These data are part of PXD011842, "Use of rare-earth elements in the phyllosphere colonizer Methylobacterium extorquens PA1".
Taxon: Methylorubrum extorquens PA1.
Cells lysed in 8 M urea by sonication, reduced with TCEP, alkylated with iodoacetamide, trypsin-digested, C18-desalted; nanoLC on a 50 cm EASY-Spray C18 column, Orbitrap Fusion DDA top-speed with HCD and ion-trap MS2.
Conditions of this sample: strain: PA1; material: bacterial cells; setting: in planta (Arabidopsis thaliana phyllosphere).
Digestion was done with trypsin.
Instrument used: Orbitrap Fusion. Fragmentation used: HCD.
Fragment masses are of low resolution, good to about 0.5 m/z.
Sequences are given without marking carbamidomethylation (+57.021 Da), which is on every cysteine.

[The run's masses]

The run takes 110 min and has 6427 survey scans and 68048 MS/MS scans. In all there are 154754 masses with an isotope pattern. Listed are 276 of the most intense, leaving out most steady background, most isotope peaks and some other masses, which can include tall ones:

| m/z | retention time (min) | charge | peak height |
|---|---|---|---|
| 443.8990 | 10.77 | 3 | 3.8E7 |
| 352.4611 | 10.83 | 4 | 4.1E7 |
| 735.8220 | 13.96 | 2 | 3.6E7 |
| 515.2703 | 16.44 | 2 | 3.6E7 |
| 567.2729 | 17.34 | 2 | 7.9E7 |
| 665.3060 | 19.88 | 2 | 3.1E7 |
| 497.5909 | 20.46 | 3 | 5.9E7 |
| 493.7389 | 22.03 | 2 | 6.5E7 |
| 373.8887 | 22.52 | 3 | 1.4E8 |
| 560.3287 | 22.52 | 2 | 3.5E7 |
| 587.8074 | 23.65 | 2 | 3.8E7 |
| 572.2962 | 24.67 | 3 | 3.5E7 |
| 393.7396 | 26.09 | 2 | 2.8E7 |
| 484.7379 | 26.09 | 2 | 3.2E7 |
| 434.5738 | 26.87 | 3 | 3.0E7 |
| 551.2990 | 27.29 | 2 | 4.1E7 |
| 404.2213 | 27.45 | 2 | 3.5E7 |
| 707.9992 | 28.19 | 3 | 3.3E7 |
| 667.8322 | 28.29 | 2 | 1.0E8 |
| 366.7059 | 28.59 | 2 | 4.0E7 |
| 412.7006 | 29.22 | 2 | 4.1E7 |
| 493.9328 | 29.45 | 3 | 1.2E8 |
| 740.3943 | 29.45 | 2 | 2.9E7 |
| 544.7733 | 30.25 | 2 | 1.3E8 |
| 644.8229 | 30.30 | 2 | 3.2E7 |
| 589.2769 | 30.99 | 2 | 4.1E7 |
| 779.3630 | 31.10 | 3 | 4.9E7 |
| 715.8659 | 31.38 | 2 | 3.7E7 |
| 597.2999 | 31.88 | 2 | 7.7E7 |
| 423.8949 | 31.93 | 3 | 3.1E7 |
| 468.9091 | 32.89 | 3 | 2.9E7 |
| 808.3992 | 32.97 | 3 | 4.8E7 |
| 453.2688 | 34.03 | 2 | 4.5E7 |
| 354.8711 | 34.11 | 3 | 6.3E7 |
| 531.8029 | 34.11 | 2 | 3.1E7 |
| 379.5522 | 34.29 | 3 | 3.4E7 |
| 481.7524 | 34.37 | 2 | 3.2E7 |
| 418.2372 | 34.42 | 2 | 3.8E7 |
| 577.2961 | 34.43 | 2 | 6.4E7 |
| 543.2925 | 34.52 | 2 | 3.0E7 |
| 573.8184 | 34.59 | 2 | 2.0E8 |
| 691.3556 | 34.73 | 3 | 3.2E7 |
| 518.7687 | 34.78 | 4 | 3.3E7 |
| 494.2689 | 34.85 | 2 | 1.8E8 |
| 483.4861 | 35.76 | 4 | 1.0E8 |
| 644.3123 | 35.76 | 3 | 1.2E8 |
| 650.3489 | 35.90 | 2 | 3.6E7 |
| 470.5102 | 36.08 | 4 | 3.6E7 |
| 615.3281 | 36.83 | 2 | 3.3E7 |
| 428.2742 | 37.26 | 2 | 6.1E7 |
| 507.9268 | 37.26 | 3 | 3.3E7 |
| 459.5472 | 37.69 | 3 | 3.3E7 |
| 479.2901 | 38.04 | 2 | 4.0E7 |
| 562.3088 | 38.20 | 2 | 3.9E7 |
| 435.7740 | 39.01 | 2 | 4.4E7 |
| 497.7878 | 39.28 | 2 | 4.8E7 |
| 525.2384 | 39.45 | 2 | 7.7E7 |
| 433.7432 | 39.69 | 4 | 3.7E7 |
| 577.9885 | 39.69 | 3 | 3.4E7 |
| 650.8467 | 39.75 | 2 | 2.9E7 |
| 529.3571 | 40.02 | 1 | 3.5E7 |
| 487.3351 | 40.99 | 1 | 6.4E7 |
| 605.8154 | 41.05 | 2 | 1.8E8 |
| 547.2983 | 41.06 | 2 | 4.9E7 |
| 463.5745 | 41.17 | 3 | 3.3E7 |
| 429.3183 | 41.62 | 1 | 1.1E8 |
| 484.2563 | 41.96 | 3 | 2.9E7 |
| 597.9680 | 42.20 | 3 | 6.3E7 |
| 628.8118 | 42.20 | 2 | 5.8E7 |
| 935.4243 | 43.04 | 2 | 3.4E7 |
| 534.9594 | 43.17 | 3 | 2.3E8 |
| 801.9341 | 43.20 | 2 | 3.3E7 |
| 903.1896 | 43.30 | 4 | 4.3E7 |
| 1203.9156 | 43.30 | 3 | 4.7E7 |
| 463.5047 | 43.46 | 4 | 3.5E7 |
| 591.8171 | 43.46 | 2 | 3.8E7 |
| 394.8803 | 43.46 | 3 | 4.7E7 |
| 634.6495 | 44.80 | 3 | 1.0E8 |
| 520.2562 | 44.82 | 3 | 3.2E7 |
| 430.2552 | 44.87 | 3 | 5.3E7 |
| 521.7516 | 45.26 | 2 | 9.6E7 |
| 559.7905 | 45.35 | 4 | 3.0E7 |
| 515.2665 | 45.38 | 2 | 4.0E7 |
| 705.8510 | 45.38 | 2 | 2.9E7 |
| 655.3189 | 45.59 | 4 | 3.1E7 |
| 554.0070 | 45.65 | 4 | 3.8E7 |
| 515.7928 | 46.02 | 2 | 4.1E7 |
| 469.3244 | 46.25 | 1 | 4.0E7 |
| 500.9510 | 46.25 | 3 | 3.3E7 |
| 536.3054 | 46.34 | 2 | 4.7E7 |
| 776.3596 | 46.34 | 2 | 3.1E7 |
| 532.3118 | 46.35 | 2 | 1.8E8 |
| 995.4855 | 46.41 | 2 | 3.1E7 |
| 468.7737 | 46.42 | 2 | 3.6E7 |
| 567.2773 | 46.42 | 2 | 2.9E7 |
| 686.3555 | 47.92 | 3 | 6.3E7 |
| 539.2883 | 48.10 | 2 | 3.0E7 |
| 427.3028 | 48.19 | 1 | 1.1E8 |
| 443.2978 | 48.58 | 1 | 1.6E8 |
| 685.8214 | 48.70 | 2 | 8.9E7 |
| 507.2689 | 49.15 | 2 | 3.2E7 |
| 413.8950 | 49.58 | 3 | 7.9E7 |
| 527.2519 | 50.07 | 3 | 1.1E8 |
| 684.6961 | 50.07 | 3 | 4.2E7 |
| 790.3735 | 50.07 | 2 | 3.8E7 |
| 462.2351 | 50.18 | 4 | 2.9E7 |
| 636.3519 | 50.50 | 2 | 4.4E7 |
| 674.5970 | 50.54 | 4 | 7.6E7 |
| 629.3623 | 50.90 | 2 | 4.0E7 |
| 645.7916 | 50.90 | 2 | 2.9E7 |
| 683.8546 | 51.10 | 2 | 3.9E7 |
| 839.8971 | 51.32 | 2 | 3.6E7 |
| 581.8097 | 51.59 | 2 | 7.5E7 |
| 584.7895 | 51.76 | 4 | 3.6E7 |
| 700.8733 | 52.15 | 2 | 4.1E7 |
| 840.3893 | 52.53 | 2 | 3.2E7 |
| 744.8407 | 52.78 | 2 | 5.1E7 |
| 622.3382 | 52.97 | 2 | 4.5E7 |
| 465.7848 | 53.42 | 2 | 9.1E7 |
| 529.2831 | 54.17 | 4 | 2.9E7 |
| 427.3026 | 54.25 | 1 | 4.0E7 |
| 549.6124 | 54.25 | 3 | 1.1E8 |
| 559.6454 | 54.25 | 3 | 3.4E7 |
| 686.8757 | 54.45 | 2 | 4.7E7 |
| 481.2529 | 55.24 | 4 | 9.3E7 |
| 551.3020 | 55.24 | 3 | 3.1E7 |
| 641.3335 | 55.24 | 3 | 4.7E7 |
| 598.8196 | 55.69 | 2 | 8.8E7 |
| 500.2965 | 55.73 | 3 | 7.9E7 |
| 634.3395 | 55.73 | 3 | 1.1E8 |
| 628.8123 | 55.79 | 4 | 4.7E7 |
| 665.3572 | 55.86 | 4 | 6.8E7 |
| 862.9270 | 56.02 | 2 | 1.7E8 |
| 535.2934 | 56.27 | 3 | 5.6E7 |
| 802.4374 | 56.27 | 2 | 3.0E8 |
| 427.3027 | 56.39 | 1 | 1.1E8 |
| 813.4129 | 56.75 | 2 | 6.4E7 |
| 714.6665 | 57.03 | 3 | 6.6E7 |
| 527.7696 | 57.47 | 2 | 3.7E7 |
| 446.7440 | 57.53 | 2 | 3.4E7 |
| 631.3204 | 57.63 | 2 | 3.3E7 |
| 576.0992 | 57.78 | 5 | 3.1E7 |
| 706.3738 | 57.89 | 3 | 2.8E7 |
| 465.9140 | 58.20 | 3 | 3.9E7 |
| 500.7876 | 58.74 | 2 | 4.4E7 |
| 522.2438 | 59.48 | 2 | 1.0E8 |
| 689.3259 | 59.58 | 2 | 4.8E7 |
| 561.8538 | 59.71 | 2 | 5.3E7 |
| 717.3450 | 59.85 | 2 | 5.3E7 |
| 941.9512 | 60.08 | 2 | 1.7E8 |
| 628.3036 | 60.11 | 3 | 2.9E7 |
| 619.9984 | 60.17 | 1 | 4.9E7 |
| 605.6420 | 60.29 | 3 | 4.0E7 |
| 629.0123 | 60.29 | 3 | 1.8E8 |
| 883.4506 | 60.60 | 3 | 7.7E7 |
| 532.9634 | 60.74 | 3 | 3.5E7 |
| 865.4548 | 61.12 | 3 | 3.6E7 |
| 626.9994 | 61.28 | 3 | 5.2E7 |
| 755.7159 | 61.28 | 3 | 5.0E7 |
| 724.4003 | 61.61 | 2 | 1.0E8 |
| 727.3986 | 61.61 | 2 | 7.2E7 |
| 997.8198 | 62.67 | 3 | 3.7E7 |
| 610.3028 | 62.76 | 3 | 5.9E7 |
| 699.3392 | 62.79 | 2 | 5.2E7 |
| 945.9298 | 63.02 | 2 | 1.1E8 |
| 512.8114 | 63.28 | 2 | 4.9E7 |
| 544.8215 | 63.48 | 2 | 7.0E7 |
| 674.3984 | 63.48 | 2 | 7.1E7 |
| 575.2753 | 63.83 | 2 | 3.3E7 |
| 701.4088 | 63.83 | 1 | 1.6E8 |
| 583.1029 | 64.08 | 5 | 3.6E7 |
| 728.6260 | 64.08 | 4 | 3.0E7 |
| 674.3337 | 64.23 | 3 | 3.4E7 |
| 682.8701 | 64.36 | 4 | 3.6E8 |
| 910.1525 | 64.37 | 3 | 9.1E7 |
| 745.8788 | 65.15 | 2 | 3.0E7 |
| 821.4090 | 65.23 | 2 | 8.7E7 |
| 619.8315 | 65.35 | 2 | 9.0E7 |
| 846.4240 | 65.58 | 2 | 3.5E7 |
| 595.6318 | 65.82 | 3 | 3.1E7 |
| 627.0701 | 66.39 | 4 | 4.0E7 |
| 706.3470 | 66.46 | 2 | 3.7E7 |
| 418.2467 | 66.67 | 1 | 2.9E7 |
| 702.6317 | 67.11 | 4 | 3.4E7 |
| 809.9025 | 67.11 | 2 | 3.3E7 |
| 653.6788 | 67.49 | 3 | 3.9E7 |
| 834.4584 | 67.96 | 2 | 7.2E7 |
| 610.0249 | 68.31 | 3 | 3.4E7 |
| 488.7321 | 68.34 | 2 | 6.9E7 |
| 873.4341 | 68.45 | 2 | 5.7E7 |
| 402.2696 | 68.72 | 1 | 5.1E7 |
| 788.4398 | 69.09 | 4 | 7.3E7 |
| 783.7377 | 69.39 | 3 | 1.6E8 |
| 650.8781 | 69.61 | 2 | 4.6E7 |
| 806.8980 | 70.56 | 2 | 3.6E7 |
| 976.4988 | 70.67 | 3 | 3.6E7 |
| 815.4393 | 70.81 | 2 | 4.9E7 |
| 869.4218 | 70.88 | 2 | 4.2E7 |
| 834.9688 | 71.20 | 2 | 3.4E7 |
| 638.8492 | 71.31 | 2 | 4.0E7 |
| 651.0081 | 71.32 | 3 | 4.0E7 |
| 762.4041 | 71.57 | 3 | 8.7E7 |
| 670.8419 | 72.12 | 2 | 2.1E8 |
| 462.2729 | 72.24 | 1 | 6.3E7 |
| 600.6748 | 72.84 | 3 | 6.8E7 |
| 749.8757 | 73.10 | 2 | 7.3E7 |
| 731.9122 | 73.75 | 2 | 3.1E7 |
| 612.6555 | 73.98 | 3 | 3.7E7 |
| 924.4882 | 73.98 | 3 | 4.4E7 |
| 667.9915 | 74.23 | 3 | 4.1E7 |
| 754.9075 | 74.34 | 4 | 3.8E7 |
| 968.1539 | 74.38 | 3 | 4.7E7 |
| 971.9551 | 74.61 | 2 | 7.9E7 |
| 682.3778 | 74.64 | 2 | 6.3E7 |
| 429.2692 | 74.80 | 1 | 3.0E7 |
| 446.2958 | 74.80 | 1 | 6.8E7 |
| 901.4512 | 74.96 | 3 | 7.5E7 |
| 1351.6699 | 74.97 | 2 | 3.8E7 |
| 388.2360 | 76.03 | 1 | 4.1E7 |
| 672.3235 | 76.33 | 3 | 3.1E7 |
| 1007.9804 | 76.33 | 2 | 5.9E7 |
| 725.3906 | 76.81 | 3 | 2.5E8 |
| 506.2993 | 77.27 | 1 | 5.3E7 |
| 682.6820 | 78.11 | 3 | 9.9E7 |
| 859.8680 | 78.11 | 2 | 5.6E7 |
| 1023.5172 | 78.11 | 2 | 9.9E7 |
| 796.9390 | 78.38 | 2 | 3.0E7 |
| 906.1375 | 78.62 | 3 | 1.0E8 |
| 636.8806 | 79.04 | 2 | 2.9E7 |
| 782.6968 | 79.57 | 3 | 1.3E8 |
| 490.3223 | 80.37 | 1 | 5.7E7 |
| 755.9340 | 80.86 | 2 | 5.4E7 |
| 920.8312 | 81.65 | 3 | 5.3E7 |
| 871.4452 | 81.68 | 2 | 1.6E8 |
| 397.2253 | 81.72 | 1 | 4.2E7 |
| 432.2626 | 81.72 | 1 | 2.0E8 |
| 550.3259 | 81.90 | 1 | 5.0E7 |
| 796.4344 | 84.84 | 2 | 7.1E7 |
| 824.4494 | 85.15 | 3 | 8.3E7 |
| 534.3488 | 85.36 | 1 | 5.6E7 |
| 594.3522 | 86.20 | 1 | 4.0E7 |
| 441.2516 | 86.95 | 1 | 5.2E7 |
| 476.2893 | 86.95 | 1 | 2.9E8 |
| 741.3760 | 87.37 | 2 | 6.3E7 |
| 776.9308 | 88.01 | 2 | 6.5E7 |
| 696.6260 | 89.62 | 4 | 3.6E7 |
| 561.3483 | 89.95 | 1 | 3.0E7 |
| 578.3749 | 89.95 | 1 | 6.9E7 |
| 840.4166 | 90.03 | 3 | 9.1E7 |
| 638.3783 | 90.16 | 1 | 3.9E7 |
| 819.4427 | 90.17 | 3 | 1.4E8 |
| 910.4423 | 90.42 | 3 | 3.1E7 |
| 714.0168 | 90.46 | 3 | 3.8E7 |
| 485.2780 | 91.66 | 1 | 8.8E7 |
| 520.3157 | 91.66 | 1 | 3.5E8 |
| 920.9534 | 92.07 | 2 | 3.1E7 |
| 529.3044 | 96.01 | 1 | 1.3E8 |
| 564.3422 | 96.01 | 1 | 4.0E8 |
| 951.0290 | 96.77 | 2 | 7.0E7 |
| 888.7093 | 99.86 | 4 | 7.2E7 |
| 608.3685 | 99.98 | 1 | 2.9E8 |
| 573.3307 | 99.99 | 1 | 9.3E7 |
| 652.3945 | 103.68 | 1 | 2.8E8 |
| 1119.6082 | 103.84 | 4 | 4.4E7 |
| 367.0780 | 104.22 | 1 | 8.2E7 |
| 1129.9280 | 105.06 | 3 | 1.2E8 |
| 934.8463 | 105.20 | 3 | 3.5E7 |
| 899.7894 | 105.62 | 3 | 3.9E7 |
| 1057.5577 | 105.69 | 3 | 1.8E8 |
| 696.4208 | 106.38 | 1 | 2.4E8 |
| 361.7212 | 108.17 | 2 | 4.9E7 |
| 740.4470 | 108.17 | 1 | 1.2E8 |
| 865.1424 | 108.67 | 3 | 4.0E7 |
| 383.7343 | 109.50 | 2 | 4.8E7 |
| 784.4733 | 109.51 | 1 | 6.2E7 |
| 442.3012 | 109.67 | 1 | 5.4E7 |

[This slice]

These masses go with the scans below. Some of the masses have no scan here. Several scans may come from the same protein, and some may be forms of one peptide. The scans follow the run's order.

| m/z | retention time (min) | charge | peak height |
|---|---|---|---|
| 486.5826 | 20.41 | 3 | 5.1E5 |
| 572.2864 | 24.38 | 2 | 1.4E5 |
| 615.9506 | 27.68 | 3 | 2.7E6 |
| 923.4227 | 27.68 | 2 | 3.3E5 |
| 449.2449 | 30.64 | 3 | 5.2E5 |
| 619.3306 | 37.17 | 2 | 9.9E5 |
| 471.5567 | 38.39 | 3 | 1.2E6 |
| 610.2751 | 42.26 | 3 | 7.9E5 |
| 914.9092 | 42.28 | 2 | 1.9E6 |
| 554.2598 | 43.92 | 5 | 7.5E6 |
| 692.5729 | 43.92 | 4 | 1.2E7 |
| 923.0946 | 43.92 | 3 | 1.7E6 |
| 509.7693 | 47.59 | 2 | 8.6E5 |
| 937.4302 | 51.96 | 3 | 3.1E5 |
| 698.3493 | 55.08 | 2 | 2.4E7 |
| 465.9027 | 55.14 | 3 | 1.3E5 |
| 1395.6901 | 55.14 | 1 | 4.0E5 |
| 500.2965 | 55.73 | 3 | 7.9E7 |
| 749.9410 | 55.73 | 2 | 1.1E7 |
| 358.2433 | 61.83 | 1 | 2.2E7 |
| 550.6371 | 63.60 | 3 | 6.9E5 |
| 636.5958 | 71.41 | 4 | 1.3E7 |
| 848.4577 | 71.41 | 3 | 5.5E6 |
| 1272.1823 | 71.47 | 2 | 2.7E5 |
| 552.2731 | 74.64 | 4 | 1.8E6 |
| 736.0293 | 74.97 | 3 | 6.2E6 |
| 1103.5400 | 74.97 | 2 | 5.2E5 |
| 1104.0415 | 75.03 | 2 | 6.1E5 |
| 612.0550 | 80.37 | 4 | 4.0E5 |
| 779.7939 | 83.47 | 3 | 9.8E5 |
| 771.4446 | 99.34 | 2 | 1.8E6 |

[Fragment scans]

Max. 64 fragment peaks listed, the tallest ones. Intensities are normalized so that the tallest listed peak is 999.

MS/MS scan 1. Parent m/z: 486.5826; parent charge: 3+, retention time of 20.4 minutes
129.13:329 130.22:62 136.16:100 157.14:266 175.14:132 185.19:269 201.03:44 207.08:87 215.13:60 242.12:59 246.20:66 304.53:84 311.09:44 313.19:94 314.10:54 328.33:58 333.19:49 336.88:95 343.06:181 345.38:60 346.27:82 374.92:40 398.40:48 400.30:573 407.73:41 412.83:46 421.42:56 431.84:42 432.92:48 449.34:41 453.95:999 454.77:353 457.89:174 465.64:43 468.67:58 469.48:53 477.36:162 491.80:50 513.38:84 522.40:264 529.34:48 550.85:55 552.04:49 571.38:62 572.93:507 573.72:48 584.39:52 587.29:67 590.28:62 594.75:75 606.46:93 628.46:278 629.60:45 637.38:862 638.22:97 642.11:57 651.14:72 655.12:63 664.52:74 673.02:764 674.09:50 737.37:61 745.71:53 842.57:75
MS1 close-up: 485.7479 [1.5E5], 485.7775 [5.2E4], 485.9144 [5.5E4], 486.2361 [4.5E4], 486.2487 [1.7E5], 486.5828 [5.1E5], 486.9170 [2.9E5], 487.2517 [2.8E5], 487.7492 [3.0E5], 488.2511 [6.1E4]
Shortlist:
1) LAETEDNPVRGTR [near certain]
Protein: NUDIX domain-containing protein (BK022_14200, A0A1S1NZJ9, Methylorubrum extorquens)
Peaks accounted for:
157.14 a2 or y1-H2O
175.14 y1
185.19 b2
333.19 y3
400.30 y7^2+
457.89 y8^2+
513.38 y9-H2O^2+
522.40 y9^2+
571.38 y5-NH3
572.93 y10^2+
628.46 y11-H2O^2+
637.38 y11^2+
673.02 y12^2+

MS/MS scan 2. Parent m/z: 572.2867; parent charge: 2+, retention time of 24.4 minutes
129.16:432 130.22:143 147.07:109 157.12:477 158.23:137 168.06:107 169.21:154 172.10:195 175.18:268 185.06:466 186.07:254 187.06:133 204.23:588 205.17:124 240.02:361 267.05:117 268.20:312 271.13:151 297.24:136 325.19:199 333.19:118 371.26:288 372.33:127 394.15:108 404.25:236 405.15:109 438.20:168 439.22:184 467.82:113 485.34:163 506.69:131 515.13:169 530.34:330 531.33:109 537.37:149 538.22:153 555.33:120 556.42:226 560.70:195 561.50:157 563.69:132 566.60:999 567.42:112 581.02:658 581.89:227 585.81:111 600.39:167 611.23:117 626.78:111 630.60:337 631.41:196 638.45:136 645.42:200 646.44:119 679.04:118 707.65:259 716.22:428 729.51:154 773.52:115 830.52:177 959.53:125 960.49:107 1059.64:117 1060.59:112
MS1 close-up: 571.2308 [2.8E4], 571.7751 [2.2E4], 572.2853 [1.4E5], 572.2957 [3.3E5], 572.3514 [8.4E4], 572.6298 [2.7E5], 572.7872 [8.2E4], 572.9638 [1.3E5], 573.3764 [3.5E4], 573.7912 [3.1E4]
Shortlist:
1) LAETEDNPVR [near certain]
Protein: NUDIX domain-containing protein (BK022_14200, A0A1S1NZJ9, Methylorubrum extorquens)
Peaks accounted for:
157.12 a2
175.18 y1
185.06 b2
371.26 y3
485.34 y4
600.39 y5
729.51 y6
773.52 b7
830.52 y7
959.53 y8

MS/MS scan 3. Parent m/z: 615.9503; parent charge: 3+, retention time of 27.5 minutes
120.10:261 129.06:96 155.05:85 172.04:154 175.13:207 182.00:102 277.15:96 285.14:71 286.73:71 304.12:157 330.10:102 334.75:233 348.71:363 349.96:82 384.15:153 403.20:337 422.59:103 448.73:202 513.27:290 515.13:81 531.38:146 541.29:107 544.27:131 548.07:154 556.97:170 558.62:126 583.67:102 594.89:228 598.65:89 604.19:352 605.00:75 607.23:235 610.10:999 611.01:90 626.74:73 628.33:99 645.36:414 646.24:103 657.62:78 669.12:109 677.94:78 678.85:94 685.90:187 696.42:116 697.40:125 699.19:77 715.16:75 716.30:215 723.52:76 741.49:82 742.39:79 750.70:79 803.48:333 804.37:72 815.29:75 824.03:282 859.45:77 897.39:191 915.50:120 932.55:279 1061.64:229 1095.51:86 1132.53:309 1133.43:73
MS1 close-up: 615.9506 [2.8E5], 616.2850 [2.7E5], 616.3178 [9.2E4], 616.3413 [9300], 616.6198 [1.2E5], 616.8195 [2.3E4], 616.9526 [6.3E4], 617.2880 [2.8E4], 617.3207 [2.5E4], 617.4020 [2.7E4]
Shortlist:
1) QAFETHAEESANQVER [near certain]
Protein: Uncharacterized protein (Mchl_3906, B7KYG7, Methylorubrum extorquens)
Peaks accounted for:
120.10 immonium F
172.04 a2
175.13 y1
304.12 y2
330.10 b3-NH3
403.20 y3
448.73 b8-H2O^2+
513.27 y4-H2O or b9-H2O^2+
531.38 y4 or y9^2+
556.97 b10-H2O^2+
610.10 parent-H2O^3+
628.33 y5-NH3
645.36 y5
646.24 y5 iso1
685.90 y12^2+
696.42 b6-H2O
697.40 b6-NH3
716.30 y6
741.49 y13-H2O^2+
803.48 y7
804.37 y7 iso1
824.03 y14^2+
859.45 y15^2+
897.39 b8-NH3
932.55 y8
1061.64 y9
1132.53 y10
1133.43 y10 iso1

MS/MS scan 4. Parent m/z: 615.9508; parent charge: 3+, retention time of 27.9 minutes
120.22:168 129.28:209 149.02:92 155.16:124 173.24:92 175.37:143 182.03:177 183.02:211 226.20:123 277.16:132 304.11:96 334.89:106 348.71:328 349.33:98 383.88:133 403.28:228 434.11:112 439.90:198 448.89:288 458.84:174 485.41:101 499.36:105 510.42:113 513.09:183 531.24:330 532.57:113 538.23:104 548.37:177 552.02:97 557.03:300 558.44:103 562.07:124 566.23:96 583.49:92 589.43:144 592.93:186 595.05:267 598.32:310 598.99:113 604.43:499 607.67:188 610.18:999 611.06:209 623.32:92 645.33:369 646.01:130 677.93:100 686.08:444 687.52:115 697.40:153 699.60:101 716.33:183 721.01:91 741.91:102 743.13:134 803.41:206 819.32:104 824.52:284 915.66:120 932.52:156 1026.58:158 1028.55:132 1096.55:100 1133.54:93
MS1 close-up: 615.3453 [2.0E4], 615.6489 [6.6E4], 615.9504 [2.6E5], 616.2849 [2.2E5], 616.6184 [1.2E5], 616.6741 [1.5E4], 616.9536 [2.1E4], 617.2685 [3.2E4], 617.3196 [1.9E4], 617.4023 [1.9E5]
Same precursor as scan 3 and at about the same time. Recurring here: that scan's y2, y3, y5, y6, y7, y8 and y12^2+.
Shortlist:
1) QAFETHAEESANQVER [near certain]
Protein: Uncharacterized protein (Mchl_3906, B7KYG7, Methylorubrum extorquens)
Peaks accounted for:
120.22 immonium F
304.11 y2
403.28 y3
448.89 b8-H2O^2+
531.24 y4
557.03 b10-H2O^2+
610.18 parent-H2O^3+
645.33 y5
686.08 y12^2+
716.33 y6
803.41 y7
932.52 y8

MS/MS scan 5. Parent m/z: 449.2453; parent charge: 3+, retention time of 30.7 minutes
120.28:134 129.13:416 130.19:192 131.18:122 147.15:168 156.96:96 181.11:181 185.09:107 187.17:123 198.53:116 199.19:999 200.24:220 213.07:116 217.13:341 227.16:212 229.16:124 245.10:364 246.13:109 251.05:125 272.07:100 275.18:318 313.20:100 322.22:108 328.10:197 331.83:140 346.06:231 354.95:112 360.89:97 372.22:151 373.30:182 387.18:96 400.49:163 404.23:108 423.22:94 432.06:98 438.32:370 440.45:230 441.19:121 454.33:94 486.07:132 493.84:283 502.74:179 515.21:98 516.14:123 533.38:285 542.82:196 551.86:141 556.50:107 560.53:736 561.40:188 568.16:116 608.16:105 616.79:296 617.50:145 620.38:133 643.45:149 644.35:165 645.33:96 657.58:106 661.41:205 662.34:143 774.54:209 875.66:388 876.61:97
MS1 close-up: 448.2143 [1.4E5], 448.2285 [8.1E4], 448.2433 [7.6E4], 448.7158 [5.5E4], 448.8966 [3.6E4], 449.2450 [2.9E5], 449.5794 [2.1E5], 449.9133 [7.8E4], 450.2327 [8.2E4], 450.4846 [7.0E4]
Shortlist:
1) LLDETLQEEKK [near certain]
Protein: Uncharacterized protein (Mchl_3906, B7KYG7, Methylorubrum extorquens)
Peaks accounted for:
129.13 y1-H2O
147.15 y1
199.19 a2
227.16 b2
275.18 y2
404.23 y3
438.32 y7^2+
502.74 y8^2+
533.38 y4
560.53 y9^2+
616.79 y10^2+
661.41 y5
774.54 y6
875.66 y7
876.61 y7 iso1

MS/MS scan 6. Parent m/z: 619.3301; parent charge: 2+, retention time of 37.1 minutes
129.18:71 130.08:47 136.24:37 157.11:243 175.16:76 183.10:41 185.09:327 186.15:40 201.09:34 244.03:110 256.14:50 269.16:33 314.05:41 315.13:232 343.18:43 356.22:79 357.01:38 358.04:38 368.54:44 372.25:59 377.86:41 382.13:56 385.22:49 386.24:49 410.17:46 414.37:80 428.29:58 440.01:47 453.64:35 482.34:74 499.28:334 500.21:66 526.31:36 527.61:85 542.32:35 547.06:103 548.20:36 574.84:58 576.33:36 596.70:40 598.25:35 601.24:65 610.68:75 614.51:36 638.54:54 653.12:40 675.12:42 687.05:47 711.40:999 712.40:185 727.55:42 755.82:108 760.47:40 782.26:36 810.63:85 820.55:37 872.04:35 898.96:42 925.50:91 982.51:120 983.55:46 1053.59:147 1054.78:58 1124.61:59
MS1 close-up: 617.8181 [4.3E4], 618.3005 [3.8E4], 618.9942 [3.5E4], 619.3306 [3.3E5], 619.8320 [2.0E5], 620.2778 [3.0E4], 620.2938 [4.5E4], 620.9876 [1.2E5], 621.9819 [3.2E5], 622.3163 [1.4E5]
Shortlist:
1) IAAGDVPDQPVR [near certain]
Protein: NUDIX domain-containing protein (BK022_14200, A0A1S1NZJ9, Methylorubrum extorquens)
Peaks accounted for:
157.11 y1-H2O or a2
175.16 y1
185.09 b2
356.22 y6^2+
410.17 b5-H2O
428.29 b5
482.34 y4-NH3
499.28 y4
500.21 y4 iso1
527.61 y10^2+
711.40 y6
712.40 y6 iso1
810.63 y7
925.50 y8
982.51 y9
983.55 y9 iso1
1053.59 y10
1054.78 y10 iso1
1124.61 y11

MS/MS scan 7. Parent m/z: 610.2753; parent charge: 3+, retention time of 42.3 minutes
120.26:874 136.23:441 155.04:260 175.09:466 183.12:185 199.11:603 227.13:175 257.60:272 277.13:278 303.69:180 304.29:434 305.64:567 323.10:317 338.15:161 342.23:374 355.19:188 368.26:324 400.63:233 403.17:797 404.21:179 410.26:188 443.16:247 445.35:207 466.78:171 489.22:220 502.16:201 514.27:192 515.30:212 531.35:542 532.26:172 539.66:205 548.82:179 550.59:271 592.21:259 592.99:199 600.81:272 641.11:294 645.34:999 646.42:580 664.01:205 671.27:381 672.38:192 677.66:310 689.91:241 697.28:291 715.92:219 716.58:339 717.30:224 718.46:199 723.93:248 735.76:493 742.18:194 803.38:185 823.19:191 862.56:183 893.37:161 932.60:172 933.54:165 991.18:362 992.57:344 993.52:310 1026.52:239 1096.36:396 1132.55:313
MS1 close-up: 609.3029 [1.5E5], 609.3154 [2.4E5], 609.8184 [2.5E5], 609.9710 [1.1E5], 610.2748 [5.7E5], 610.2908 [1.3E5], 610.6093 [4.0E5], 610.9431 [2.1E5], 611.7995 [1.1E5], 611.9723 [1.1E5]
Compared with scan 3, this peptide measures about 17.02 Da lighter. Recurring here: scan 3's y1, y2, y3, y5, y7, y8 and y10.
Shortlist:
1) (pyro)-QAFETHAEESANQVER [near certain]
Protein: Uncharacterized protein (Mchl_3906, B7KYG7, Methylorubrum extorquens)
Peaks accounted for:
120.26 immonium F
155.04 a2
175.09 y1
183.12 b2
304.29 y2
403.17 y3
404.21 y3 iso1
466.78 y8^2+
531.35 y4
645.34 y5
697.28 b6
803.38 y7
932.60 y8
1026.52 b9
1132.55 y10

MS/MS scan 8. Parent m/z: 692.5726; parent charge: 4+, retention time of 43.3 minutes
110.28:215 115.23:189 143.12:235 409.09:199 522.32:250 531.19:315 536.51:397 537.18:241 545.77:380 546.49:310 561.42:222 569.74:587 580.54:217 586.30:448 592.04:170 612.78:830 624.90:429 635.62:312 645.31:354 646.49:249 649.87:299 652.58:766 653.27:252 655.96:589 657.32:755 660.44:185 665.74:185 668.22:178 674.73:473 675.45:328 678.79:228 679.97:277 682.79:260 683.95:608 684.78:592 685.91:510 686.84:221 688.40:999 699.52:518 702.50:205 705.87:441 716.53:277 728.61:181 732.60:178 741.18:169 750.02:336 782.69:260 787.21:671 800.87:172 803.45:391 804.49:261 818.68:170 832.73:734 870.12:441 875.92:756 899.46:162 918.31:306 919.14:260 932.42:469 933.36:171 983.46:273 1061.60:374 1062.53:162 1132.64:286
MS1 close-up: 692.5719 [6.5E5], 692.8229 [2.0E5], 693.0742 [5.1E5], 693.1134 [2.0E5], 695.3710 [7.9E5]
Compared with scan 4, the neutral mass is about 921.43 Da heavier. The peaks in common include scan 4's y4, y5, y6, y7 and y8.
Shortlist:
1) AAEHDELRQAFETHAEESANQVER [near certain]
Protein: Uncharacterized protein (Mchl_3906, B7KYG7, Methylorubrum extorquens)
Peaks accounted for:
110.28 immonium H
115.23 a2
143.12 b2
409.09 b4
531.19 y4
561.42 b10^2+
569.74 b15^3+
612.78 b16^3+
645.31 y5
653.27 b6
655.96 b17^3+
668.22 y17^3+
688.40 parent-H2O^4+
699.52 b12^2+
705.87 y18^3+
716.53 y6
750.02 b13^2+
787.21 y20^3+
803.45 y7
804.49 y7 iso1
818.68 b14^2+
875.92 y22^3+
899.46 y23^3+
918.31 b16^2+
932.42 y8
933.36 y8 iso1
1061.60 y9
1062.53 y9 iso1
1132.64 y10

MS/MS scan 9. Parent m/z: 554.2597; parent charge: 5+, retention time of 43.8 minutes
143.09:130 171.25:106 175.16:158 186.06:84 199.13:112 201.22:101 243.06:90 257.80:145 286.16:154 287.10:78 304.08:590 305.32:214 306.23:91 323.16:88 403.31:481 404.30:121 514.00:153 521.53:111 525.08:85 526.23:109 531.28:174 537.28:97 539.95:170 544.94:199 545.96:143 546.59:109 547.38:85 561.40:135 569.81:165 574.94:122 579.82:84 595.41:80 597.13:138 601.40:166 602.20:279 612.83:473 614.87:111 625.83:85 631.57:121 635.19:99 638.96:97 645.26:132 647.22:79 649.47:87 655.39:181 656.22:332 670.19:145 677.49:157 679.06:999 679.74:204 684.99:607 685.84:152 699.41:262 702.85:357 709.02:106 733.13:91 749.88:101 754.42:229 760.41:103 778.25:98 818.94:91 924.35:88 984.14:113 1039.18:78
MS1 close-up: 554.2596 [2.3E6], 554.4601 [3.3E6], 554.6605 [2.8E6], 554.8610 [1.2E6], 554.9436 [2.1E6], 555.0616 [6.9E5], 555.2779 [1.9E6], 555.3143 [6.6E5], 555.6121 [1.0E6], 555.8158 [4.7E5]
Same neutral mass as scan 8, in a different charge state. The peaks in common include scan 8's b2, b10^2+, b13^2+, b16^3+, y4 and y5.
Shortlist:
1) AAEHDELRQAFETHAEESANQVER [near certain]
Protein: Uncharacterized protein (Mchl_3906, B7KYG7, Methylorubrum extorquens)
Peaks accounted for:
143.09 b2
175.16 y1
286.16 y2-H2O
304.08 y2
403.31 y3
404.30 y3 iso1
531.28 y4
561.40 b10^2+
612.83 b16^3+
645.26 y5
684.99 b18^3+
699.41 b12^2+ or y6-NH3
749.88 b13^2+

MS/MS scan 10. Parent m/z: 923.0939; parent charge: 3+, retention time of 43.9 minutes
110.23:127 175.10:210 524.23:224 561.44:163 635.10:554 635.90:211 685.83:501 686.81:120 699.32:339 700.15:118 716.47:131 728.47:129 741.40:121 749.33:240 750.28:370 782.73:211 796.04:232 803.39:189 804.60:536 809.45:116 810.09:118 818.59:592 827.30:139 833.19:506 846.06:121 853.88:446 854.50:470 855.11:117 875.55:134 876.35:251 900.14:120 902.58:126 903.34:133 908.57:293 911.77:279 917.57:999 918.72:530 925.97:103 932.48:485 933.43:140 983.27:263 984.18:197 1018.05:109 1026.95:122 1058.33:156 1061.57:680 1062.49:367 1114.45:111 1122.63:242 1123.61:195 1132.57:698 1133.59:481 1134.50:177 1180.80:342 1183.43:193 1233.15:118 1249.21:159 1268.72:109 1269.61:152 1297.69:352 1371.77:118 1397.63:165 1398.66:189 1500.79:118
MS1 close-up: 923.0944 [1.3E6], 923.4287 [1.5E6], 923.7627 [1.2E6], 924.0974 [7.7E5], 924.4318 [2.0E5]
Same neutral mass as scan 8, in a different charge state. The peaks in common include scan 8's b10^2+, b12^2+, b14^2+, y6, y7, y8, y9 and y10.
Shortlist:
1) AAEHDELRQAFETHAEESANQVER [near certain]
Protein: Uncharacterized protein (Mchl_3906, B7KYG7, Methylorubrum extorquens)
Peaks accounted for:
110.23 immonium H
175.10 y1
524.23 b5
561.44 b10^2+
635.10 b11^2+
685.83 y12^2+
699.32 b12^2+
716.47 y6
750.28 y13^2+ or b13^2+
803.39 y7
809.45 b14-H2O^2+
818.59 b14^2+
833.19 y21^3+
853.88 b15^2+
917.57 parent-H2O^3+
932.48 y8
933.43 y8 iso1
983.27 b17^2+
1026.95 b18^2+
1058.33 y18^2+
1061.57 y9
1062.49 y9 iso1
1122.63 y19^2+
1132.57 y10
1133.59 y10 iso1
1183.43 b21^2+
1268.72 b11
1269.61 y11
1397.63 b12

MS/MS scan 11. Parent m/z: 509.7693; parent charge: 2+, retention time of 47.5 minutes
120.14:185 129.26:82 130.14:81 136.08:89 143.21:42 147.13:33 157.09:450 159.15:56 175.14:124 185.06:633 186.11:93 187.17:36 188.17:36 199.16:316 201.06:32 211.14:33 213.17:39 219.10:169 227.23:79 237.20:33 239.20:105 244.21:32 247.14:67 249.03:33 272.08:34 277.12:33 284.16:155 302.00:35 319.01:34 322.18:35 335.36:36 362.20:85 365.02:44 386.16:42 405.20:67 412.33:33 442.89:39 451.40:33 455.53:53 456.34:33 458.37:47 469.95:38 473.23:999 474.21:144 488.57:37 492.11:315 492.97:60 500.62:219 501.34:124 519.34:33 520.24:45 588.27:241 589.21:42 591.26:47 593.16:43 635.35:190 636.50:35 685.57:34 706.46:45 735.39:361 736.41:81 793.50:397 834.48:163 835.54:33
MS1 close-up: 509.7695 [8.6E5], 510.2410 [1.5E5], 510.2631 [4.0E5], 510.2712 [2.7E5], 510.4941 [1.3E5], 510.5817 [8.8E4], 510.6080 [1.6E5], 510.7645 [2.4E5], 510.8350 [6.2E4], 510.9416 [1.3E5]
Shortlist:
1) ALVFDPSNR [near certain]
Protein: NUDIX domain-containing protein (BK022_14200, A0A1S1NZJ9, Methylorubrum extorquens)
Peaks accounted for:
120.14 immonium F
157.09 a2
175.14 y1
185.06 b2
284.16 b3
473.23 y4
474.21 y4 iso1
500.62 parent-H2O^2+
588.27 y5
589.21 y5 iso1
735.39 y6
736.41 y6 iso1
834.48 y7
835.54 y7 iso1

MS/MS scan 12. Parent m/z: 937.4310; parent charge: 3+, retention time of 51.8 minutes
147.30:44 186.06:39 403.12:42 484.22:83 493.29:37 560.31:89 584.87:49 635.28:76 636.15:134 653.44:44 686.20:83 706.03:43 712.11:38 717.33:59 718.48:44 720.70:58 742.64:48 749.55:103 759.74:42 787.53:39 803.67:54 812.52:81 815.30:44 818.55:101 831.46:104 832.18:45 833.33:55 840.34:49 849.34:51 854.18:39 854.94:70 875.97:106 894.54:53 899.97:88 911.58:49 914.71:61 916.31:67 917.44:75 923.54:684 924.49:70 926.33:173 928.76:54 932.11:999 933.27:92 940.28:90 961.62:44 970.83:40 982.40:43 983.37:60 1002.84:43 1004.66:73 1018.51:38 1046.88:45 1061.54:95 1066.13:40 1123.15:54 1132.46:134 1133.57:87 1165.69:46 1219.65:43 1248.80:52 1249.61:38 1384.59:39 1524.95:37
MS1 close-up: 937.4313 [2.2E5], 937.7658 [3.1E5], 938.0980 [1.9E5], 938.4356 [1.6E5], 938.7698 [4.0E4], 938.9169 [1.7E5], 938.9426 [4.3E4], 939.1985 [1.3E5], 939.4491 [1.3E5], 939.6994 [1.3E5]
Shortlist: unassigned

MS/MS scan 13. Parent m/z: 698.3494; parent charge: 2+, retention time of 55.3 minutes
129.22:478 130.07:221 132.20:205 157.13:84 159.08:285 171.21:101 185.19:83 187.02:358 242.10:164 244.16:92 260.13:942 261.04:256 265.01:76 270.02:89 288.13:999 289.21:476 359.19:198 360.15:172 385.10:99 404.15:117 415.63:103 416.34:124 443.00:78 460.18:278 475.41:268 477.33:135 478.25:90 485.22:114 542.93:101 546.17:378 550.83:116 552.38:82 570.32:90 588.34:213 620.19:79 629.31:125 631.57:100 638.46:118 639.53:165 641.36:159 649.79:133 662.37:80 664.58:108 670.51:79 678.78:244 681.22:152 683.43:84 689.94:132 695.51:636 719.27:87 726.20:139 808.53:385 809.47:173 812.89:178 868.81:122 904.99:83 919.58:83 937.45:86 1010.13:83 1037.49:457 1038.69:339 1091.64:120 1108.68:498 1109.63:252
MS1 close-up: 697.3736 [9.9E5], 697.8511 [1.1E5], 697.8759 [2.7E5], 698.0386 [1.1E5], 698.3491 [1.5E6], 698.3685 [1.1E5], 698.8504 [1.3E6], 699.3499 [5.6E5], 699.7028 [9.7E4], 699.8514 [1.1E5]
Shortlist:
1) TWATQLGYADAAK [near certain]
Protein: Uncharacterized protein (Mchl_3906, B7KYG7, Methylorubrum extorquens)
Peaks accounted for:
129.22 y1-H2O
159.08 immonium W
260.13 a2
270.02 b2-H2O
288.13 b2
359.19 b3
404.15 y4
460.18 b4
475.41 y5
570.32 b5-H2O
588.34 b5
620.19 y6-H2O
638.46 y6
683.43 b6-H2O
695.51 y7
808.53 y8
809.47 y8 iso1
919.58 y9-NH3
1037.49 y10
1038.69 y10 iso1
1091.64 y11-NH3
1108.68 y11
1109.63 y11 iso1

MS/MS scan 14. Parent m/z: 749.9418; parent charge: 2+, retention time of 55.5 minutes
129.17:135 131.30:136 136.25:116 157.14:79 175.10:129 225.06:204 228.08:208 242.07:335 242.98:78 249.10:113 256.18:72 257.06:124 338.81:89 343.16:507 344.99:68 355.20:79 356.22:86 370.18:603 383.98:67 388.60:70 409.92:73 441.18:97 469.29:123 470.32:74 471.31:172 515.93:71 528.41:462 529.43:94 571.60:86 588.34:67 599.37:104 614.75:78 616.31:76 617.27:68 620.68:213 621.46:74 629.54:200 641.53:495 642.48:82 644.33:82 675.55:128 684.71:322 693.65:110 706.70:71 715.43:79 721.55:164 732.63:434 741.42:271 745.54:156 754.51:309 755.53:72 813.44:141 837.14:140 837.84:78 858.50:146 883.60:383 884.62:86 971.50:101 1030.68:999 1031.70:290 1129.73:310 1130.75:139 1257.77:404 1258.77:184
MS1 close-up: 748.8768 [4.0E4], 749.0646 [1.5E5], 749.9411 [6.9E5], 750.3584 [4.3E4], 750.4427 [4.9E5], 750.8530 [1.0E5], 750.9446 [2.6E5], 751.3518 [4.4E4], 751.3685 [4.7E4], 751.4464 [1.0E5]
Shortlist:
1) LQQVFEIIGKPAR [toss-up]
2) LQQVFELIGKPAR [toss-up]
These differ only by I and L, which have the same mass.
Protein: Uncharacterized protein (Mchl_3906, B7KYG7, Methylorubrum extorquens)
Peaks accounted for, assuming the first:
157.14 y1-H2O
175.10 y1
225.06 b2-NH3
242.07 b2
343.16 y3
370.18 b3
469.29 b4
471.31 y4
515.93 y9^2+
528.41 y5
529.43 y5 iso1
588.34 a5
599.37 b5-NH3
616.31 b5
629.54 y11^2+
641.53 y6
642.48 y6 iso1
693.65 y12^2+
745.54 b6
754.51 y7
755.53 y7 iso1
858.50 b7
883.60 y8
884.62 y8 iso1
971.50 b8
1030.68 y9
1031.70 y9 iso1
1129.73 y10
1130.75 y10 iso1
1257.77 y11
1258.77 y11 iso1

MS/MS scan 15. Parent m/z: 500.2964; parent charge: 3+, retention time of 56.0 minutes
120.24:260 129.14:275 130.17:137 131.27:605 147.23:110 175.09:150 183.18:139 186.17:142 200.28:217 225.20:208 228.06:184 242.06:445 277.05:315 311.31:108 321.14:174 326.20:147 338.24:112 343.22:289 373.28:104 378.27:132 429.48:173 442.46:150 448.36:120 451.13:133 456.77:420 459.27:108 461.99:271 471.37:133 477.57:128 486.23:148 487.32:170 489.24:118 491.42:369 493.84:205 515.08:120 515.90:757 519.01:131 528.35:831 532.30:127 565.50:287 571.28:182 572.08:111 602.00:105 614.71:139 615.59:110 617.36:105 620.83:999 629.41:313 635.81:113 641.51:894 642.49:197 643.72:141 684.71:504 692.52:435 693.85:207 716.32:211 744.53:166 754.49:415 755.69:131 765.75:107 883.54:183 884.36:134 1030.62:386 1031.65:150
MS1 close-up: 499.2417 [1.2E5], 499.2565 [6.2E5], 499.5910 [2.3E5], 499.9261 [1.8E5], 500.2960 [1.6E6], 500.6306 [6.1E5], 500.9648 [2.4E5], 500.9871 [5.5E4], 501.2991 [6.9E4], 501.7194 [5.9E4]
Shortlist:
1) LQQVFEIIGKPAR [toss-up]
2) LQQVFELIGKPAR [toss-up]
These differ only by I and L, which have the same mass.
Protein: Uncharacterized protein (Mchl_3906, B7KYG7, Methylorubrum extorquens)
Peaks accounted for, assuming the first:
120.24 immonium F
175.09 y1
242.06 b2
321.14 y6^2+
326.20 y3-NH3
343.22 y3
373.28 b6^2+
442.46 y8^2+
471.37 y4
486.23 b8^2+
515.08 b9^2+
515.90 y9^2+
528.35 y5
565.50 y10^2+
629.41 y11^2+
641.51 y6
642.49 y6 iso1
754.49 y7
883.54 y8
1030.62 y9
1031.65 y9 iso1

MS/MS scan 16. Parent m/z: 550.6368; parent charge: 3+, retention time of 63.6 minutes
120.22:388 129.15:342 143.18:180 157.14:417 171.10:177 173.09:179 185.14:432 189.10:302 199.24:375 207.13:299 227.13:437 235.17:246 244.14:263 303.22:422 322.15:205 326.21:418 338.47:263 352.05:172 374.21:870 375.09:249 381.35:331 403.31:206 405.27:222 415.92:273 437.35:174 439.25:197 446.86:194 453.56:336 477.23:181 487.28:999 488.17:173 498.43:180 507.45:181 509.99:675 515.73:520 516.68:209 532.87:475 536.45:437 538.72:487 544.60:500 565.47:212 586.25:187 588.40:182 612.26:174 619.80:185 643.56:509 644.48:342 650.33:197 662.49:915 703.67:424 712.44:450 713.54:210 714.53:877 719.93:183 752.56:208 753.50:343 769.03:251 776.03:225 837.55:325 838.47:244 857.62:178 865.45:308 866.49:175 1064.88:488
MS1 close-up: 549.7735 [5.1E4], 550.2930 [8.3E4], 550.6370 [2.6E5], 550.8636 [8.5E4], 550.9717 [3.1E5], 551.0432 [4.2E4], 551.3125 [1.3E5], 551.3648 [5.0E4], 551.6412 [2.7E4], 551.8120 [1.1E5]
Shortlist: unidentified

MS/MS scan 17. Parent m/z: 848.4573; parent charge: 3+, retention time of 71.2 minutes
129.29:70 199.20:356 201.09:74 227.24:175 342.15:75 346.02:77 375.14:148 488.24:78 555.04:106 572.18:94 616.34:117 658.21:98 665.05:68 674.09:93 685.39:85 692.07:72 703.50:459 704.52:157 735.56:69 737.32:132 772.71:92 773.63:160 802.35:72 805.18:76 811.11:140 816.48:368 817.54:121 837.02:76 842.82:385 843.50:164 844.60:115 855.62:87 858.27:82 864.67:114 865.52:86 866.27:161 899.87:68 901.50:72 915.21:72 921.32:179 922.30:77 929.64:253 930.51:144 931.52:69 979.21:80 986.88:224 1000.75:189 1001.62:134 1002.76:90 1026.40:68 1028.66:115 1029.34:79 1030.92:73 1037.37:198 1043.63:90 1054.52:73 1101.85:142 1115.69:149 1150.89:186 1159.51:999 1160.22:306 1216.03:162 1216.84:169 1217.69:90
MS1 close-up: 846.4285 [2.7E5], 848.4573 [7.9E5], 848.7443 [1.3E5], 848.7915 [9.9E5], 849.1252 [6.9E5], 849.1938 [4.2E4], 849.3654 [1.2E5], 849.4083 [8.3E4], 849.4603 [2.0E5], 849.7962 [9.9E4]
Against scan 5, the neutral mass is about 1197.64 Da heavier. The peaks in common include scan 5's b2. Shifted by that mass, divided by the ion's charge: that scan's y7^2+ to 1037.37 (y18^2+ here), y8^2+ to 1101.85 (y19^2+ here), y9^2+ to 1159.51 (y20^2+ here), y10^2+ to 1216.03 (y21^2+ here).
Shortlist:
1) LLDETLQEEKKTDALLSQIAER [near certain]
Protein: Uncharacterized protein (Mchl_3906, B7KYG7, Methylorubrum extorquens)
Peaks accounted for:
199.20 a2
227.24 b2
342.15 b3
375.14 y3
488.24 y4
616.34 y5
658.21 y17^3+
685.39 b6 or y6-H2O
692.07 y18^3+
703.50 y6
704.52 y6 iso1
737.32 y13^2+
772.71 b13^2+
811.11 y21^3+
816.48 y7
817.54 y7 iso1
842.82 parent-H2O^3+
855.62 b15-H2O^2+
864.67 b15^2+
866.27 y15^2+
921.32 b16^2+ or y16-H2O^2+
929.64 y8
930.51 y8 iso1
986.88 y17^2+
1000.75 y9
1001.62 y9 iso1
1037.37 y18^2+
1043.63 a9
1054.52 b9-NH3
1101.85 y19^2+
1115.69 y10
1159.51 y20^2+
1216.03 y21^2+
1216.84 y11
1217.69 y11 iso1

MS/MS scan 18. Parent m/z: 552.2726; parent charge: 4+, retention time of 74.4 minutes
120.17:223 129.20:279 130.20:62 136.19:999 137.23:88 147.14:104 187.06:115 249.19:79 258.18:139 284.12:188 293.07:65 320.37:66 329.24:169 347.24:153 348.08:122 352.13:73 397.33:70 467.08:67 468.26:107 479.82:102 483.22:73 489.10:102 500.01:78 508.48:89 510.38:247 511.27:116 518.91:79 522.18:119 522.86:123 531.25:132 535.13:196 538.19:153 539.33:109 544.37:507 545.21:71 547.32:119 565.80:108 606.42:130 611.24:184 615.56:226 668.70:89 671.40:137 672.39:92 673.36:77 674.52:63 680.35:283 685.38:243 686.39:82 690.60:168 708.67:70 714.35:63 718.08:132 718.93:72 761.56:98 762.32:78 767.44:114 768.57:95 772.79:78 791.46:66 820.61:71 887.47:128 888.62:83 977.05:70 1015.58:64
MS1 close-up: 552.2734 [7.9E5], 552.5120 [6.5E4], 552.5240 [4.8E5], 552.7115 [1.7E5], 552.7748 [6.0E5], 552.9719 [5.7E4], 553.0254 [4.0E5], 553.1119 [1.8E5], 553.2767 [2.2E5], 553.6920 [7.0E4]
Shortlist:
1) TLHDAFYETLKDVYYAEK [near certain]
Protein: Uncharacterized protein (Mchl_3906, B7KYG7, Methylorubrum extorquens)
Peaks accounted for:
120.17 immonium F
136.19 immonium Y
147.14 y1
258.18 y2-H2O
329.24 y3-H2O
347.24 y3
352.13 b3
508.48 y8^2+
510.38 y4
538.19 b5
615.56 y10^2+
685.38 b6
686.39 b6 iso1
718.08 b12^2+
761.56 y12^2+
767.44 b13^2+
887.47 y7
888.62 y7 iso1
1015.58 y8

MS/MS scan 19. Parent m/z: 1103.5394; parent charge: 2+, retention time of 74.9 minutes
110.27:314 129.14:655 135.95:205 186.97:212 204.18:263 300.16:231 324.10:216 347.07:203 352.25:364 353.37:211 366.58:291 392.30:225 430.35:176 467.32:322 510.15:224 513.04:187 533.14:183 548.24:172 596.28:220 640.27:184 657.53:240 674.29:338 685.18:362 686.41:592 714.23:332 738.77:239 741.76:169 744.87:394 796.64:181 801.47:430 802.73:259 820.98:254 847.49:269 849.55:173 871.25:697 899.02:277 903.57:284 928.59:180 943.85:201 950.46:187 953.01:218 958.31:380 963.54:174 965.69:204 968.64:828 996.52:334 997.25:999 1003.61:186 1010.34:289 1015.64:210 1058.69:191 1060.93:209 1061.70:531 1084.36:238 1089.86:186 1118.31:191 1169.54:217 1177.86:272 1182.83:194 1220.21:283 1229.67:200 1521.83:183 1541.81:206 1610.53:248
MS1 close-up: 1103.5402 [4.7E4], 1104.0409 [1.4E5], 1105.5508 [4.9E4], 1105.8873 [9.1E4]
The same neutral mass as scan 18, in a different charge state and at about the same time. Shared peaks include that scan's b3, b6, y3, y4 and y8.
Shortlist:
1) TLHDAFYETLKDVYYAEK [near certain]
Protein: Uncharacterized protein (Mchl_3906, B7KYG7, Methylorubrum extorquens)
Peaks accounted for:
110.27 immonium H
129.14 y1-H2O
135.95 immonium Y
324.10 a3
347.07 y3
352.25 b3
467.32 b4
510.15 y4
596.28 b10^2+
685.18 b6
996.52 y16^2+
1015.64 y8
1229.67 y10
1521.83 y12

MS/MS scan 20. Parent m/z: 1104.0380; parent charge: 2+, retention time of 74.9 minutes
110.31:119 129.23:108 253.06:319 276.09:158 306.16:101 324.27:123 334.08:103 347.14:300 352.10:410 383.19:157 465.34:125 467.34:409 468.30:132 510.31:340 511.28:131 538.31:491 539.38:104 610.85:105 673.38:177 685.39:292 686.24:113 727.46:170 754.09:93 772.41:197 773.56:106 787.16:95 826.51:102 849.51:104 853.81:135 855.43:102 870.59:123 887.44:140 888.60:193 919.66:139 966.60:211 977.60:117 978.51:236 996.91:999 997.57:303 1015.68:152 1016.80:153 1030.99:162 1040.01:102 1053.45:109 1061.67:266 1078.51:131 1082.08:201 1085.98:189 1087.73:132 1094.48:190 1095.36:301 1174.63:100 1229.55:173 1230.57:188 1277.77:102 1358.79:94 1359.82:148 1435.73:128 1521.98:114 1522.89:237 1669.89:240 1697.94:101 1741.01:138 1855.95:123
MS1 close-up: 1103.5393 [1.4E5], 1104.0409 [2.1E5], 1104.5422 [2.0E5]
Shortlist:
1) TLHDAFYETLKDVYYAEK isolated at M+1 [near certain]
Protein: Uncharacterized protein (Mchl_3906, B7KYG7, Methylorubrum extorquens)
Peaks accounted for:
129.23 y1-H2O
276.09 y2
324.27 a3
347.14 y3
352.10 b3
467.34 b4
468.30 b4 iso1
510.31 y4
511.28 y4 iso1
538.31 b5
539.38 b5 iso1
673.38 y5
685.39 b6
686.24 b6 iso1
772.41 y6
773.56 y6 iso1
870.59 y14^2+
887.44 y7
977.60 b8
996.91 y16^2+
997.57 y8-H2O
1015.68 y8
1078.51 b9
1094.48 parent-H2O^2+
1229.55 y10
1358.79 y11

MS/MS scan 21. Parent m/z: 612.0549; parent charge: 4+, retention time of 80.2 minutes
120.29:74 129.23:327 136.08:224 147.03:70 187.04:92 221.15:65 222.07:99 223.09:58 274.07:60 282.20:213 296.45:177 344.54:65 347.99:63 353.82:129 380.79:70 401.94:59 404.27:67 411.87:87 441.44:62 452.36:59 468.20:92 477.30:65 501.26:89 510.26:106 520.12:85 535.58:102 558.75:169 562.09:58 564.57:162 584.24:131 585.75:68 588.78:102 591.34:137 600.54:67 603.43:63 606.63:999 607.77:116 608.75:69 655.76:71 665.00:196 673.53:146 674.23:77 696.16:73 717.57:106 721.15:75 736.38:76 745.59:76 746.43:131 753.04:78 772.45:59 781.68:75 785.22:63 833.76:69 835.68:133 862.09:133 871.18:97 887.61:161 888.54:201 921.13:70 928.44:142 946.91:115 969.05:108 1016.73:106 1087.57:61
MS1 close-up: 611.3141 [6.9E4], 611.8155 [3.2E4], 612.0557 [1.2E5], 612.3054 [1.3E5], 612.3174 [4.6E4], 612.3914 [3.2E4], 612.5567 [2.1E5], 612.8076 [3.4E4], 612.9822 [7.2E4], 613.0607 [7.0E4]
Compared with scan 18, the neutral mass is about 239.13 Da heavier. Shared peaks include that scan's y1, y4 and y7. Moved by the same mass: that scan's b3 to 591.34 (b5 here).
Shortlist:
1) (pyro)-QKTLHDAFYETLKDVYYAEK [near certain]
Protein: Uncharacterized protein (Mchl_3906, B7KYG7, Methylorubrum extorquens)
Peaks accounted for:
120.29 immonium F
129.23 y1-H2O
136.08 immonium Y
147.03 y1
222.07 b2-H2O
296.45 b5^2+
353.82 b6^2+
510.26 y4
558.75 b14^3+
591.34 b5
606.63 y10-H2O^2+
665.00 y16^3+
673.53 y5
772.45 y6
887.61 y7
928.44 y15^2+
1087.57 b9

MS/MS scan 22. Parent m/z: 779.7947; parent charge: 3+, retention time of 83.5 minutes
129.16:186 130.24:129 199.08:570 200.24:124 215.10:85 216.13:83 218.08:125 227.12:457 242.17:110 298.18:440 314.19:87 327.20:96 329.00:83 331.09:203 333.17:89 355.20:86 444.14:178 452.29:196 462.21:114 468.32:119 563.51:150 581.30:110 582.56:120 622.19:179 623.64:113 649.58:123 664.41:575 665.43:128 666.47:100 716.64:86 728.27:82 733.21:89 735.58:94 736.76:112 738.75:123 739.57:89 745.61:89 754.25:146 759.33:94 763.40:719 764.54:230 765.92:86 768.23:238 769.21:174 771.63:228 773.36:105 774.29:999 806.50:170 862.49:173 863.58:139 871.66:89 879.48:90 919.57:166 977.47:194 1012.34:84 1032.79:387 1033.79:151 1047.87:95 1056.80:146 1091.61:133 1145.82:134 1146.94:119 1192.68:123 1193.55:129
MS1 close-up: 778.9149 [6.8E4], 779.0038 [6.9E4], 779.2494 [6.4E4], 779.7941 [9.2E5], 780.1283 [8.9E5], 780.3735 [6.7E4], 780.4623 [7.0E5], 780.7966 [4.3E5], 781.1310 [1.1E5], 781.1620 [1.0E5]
Shortlist:
1) LIALGIKPLIITNDVVTTEDAK [near certain]
Protein: Urease accessory protein UreG 2 (ureG2, A9W297, Methylorubrum extorquens)
Peaks accounted for:
129.16 y1-H2O
199.08 a2
218.08 y2
227.12 b2
298.18 b3
333.17 y3
355.20 b7^2+
444.14 y4-H2O
462.21 y4
468.32 b5
563.51 y5 or b6-H2O
581.30 b6
664.41 y6
665.43 y6 iso1
738.75 b14^2+
763.40 y7
764.54 y7 iso1
806.50 b8
862.49 y8
919.57 b9
977.47 y9
1032.79 b10
1033.79 b10 iso1
1091.61 y10
1145.82 b11
1146.94 b11 iso1
1192.68 y11

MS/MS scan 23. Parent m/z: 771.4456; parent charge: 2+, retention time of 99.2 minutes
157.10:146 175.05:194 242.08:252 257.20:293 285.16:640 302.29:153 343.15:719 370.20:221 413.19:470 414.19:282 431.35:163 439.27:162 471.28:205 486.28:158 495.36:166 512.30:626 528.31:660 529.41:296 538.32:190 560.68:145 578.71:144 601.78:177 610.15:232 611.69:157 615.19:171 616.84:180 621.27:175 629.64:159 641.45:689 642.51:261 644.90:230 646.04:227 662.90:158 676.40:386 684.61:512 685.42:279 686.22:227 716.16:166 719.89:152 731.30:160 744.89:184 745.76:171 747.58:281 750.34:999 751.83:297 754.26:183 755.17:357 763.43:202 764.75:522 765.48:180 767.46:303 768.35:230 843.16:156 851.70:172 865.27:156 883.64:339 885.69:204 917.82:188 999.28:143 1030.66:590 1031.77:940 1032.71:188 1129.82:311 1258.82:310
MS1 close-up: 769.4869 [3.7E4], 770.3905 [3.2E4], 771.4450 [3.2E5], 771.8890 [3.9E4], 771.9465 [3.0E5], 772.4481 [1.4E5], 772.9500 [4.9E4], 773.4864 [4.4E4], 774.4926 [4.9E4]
Shortlist:
1) (carb)-LQQVFEIIGKPAR [toss-up]
2) (carb)-LQQVFELIGKPAR [toss-up]
These differ only by I and L, which have the same mass.
Protein: Uncharacterized protein (Mchl_3906, B7KYG7, Methylorubrum extorquens)
Peaks accounted for, assuming the first:
157.10 b1
175.05 y1
257.20 a2
285.16 b2
343.15 y3
413.19 b3
471.28 y4
495.36 b4-NH3
512.30 b4
528.31 y5
529.41 y5 iso1
629.64 y11^2+
641.45 y6
642.51 y6 iso1
684.61 b12^2+ or y12-H2O^2+
883.64 y8
1030.66 y9
1129.82 y10

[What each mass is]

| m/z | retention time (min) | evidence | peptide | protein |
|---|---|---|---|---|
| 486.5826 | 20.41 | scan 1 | LAETEDNPVRGTR | NUDIX domain-containing protein (A0A1S1NZJ9) |
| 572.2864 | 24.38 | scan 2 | LAETEDNPVR | NUDIX domain-containing protein (A0A1S1NZJ9) |
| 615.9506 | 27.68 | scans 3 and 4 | QAFETHAEESANQVER | Uncharacterized protein (B7KYG7) |
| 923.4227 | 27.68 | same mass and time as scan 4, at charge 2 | QAFETHAEESANQVER | Uncharacterized protein (B7KYG7) |
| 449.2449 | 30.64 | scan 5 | LLDETLQEEKK | Uncharacterized protein (B7KYG7) |
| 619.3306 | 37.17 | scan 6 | IAAGDVPDQPVR | NUDIX domain-containing protein (A0A1S1NZJ9) |
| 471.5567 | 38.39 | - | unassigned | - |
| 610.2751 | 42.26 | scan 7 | (pyro)-QAFETHAEESANQVER | Uncharacterized protein (B7KYG7) |
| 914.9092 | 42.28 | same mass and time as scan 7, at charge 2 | (pyro)-QAFETHAEESANQVER | Uncharacterized protein (B7KYG7) |
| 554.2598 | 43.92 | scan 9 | AAEHDELRQAFETHAEESANQVER | Uncharacterized protein (B7KYG7) |
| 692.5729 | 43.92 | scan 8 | AAEHDELRQAFETHAEESANQVER | Uncharacterized protein (B7KYG7) |
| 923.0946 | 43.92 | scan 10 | AAEHDELRQAFETHAEESANQVER | Uncharacterized protein (B7KYG7) |
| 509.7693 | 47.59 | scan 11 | ALVFDPSNR | NUDIX domain-containing protein (A0A1S1NZJ9) |
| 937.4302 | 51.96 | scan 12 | unassigned | - |
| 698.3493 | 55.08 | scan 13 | TWATQLGYADAAK | Uncharacterized protein (B7KYG7) |
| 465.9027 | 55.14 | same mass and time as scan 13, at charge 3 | TWATQLGYADAAK | Uncharacterized protein (B7KYG7) |
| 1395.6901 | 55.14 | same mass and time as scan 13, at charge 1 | TWATQLGYADAAK | Uncharacterized protein (B7KYG7) |
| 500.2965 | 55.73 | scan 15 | LQQVFEIIGKPAR (I or L uncertain) | Uncharacterized protein (B7KYG7) |
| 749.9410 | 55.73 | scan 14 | LQQVFEIIGKPAR (I or L uncertain) | Uncharacterized protein (B7KYG7) |
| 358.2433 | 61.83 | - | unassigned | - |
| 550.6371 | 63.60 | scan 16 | unassigned | - |
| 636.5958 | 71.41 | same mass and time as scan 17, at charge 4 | LLDETLQEEKKTDALLSQIAER | Uncharacterized protein (B7KYG7) |
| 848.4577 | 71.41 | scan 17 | LLDETLQEEKKTDALLSQIAER | Uncharacterized protein (B7KYG7) |
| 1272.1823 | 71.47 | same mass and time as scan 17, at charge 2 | LLDETLQEEKKTDALLSQIAER | Uncharacterized protein (B7KYG7) |
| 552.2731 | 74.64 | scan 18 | TLHDAFYETLKDVYYAEK | Uncharacterized protein (B7KYG7) |
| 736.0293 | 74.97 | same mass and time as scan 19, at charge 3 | TLHDAFYETLKDVYYAEK | Uncharacterized protein (B7KYG7) |
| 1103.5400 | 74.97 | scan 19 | TLHDAFYETLKDVYYAEK | Uncharacterized protein (B7KYG7) |
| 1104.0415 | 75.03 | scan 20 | TLHDAFYETLKDVYYAEK isolated at M+1 | Uncharacterized protein (B7KYG7) |
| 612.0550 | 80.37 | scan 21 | (pyro)-QKTLHDAFYETLKDVYYAEK | Uncharacterized protein (B7KYG7) |
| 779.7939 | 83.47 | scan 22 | LIALGIKPLIITNDVVTTEDAK | ureG2 |
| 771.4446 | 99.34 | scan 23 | (carb)-LQQVFEIIGKPAR (I or L uncertain) | Uncharacterized protein (B7KYG7) |

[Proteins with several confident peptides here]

- Scans 1, 2, 6 and 11: 4 peptides of NUDIX domain-containing protein (BK022_14200, A0A1S1NZJ9, Methylorubrum extorquens). These scans cover residues 20-28, 122-134 and 160-171 of its 177 residues.
- Scans 3, 4, 5, 7, 8, 9, 10, 13, 14, 15, 17, 18, 19, 20, 21 and 23: 8 peptides of Uncharacterized protein (Mchl_3906, B7KYG7, Methylorubrum extorquens). These scans cover residues 5-24, 36-72 and 123-157 of its 180 residues.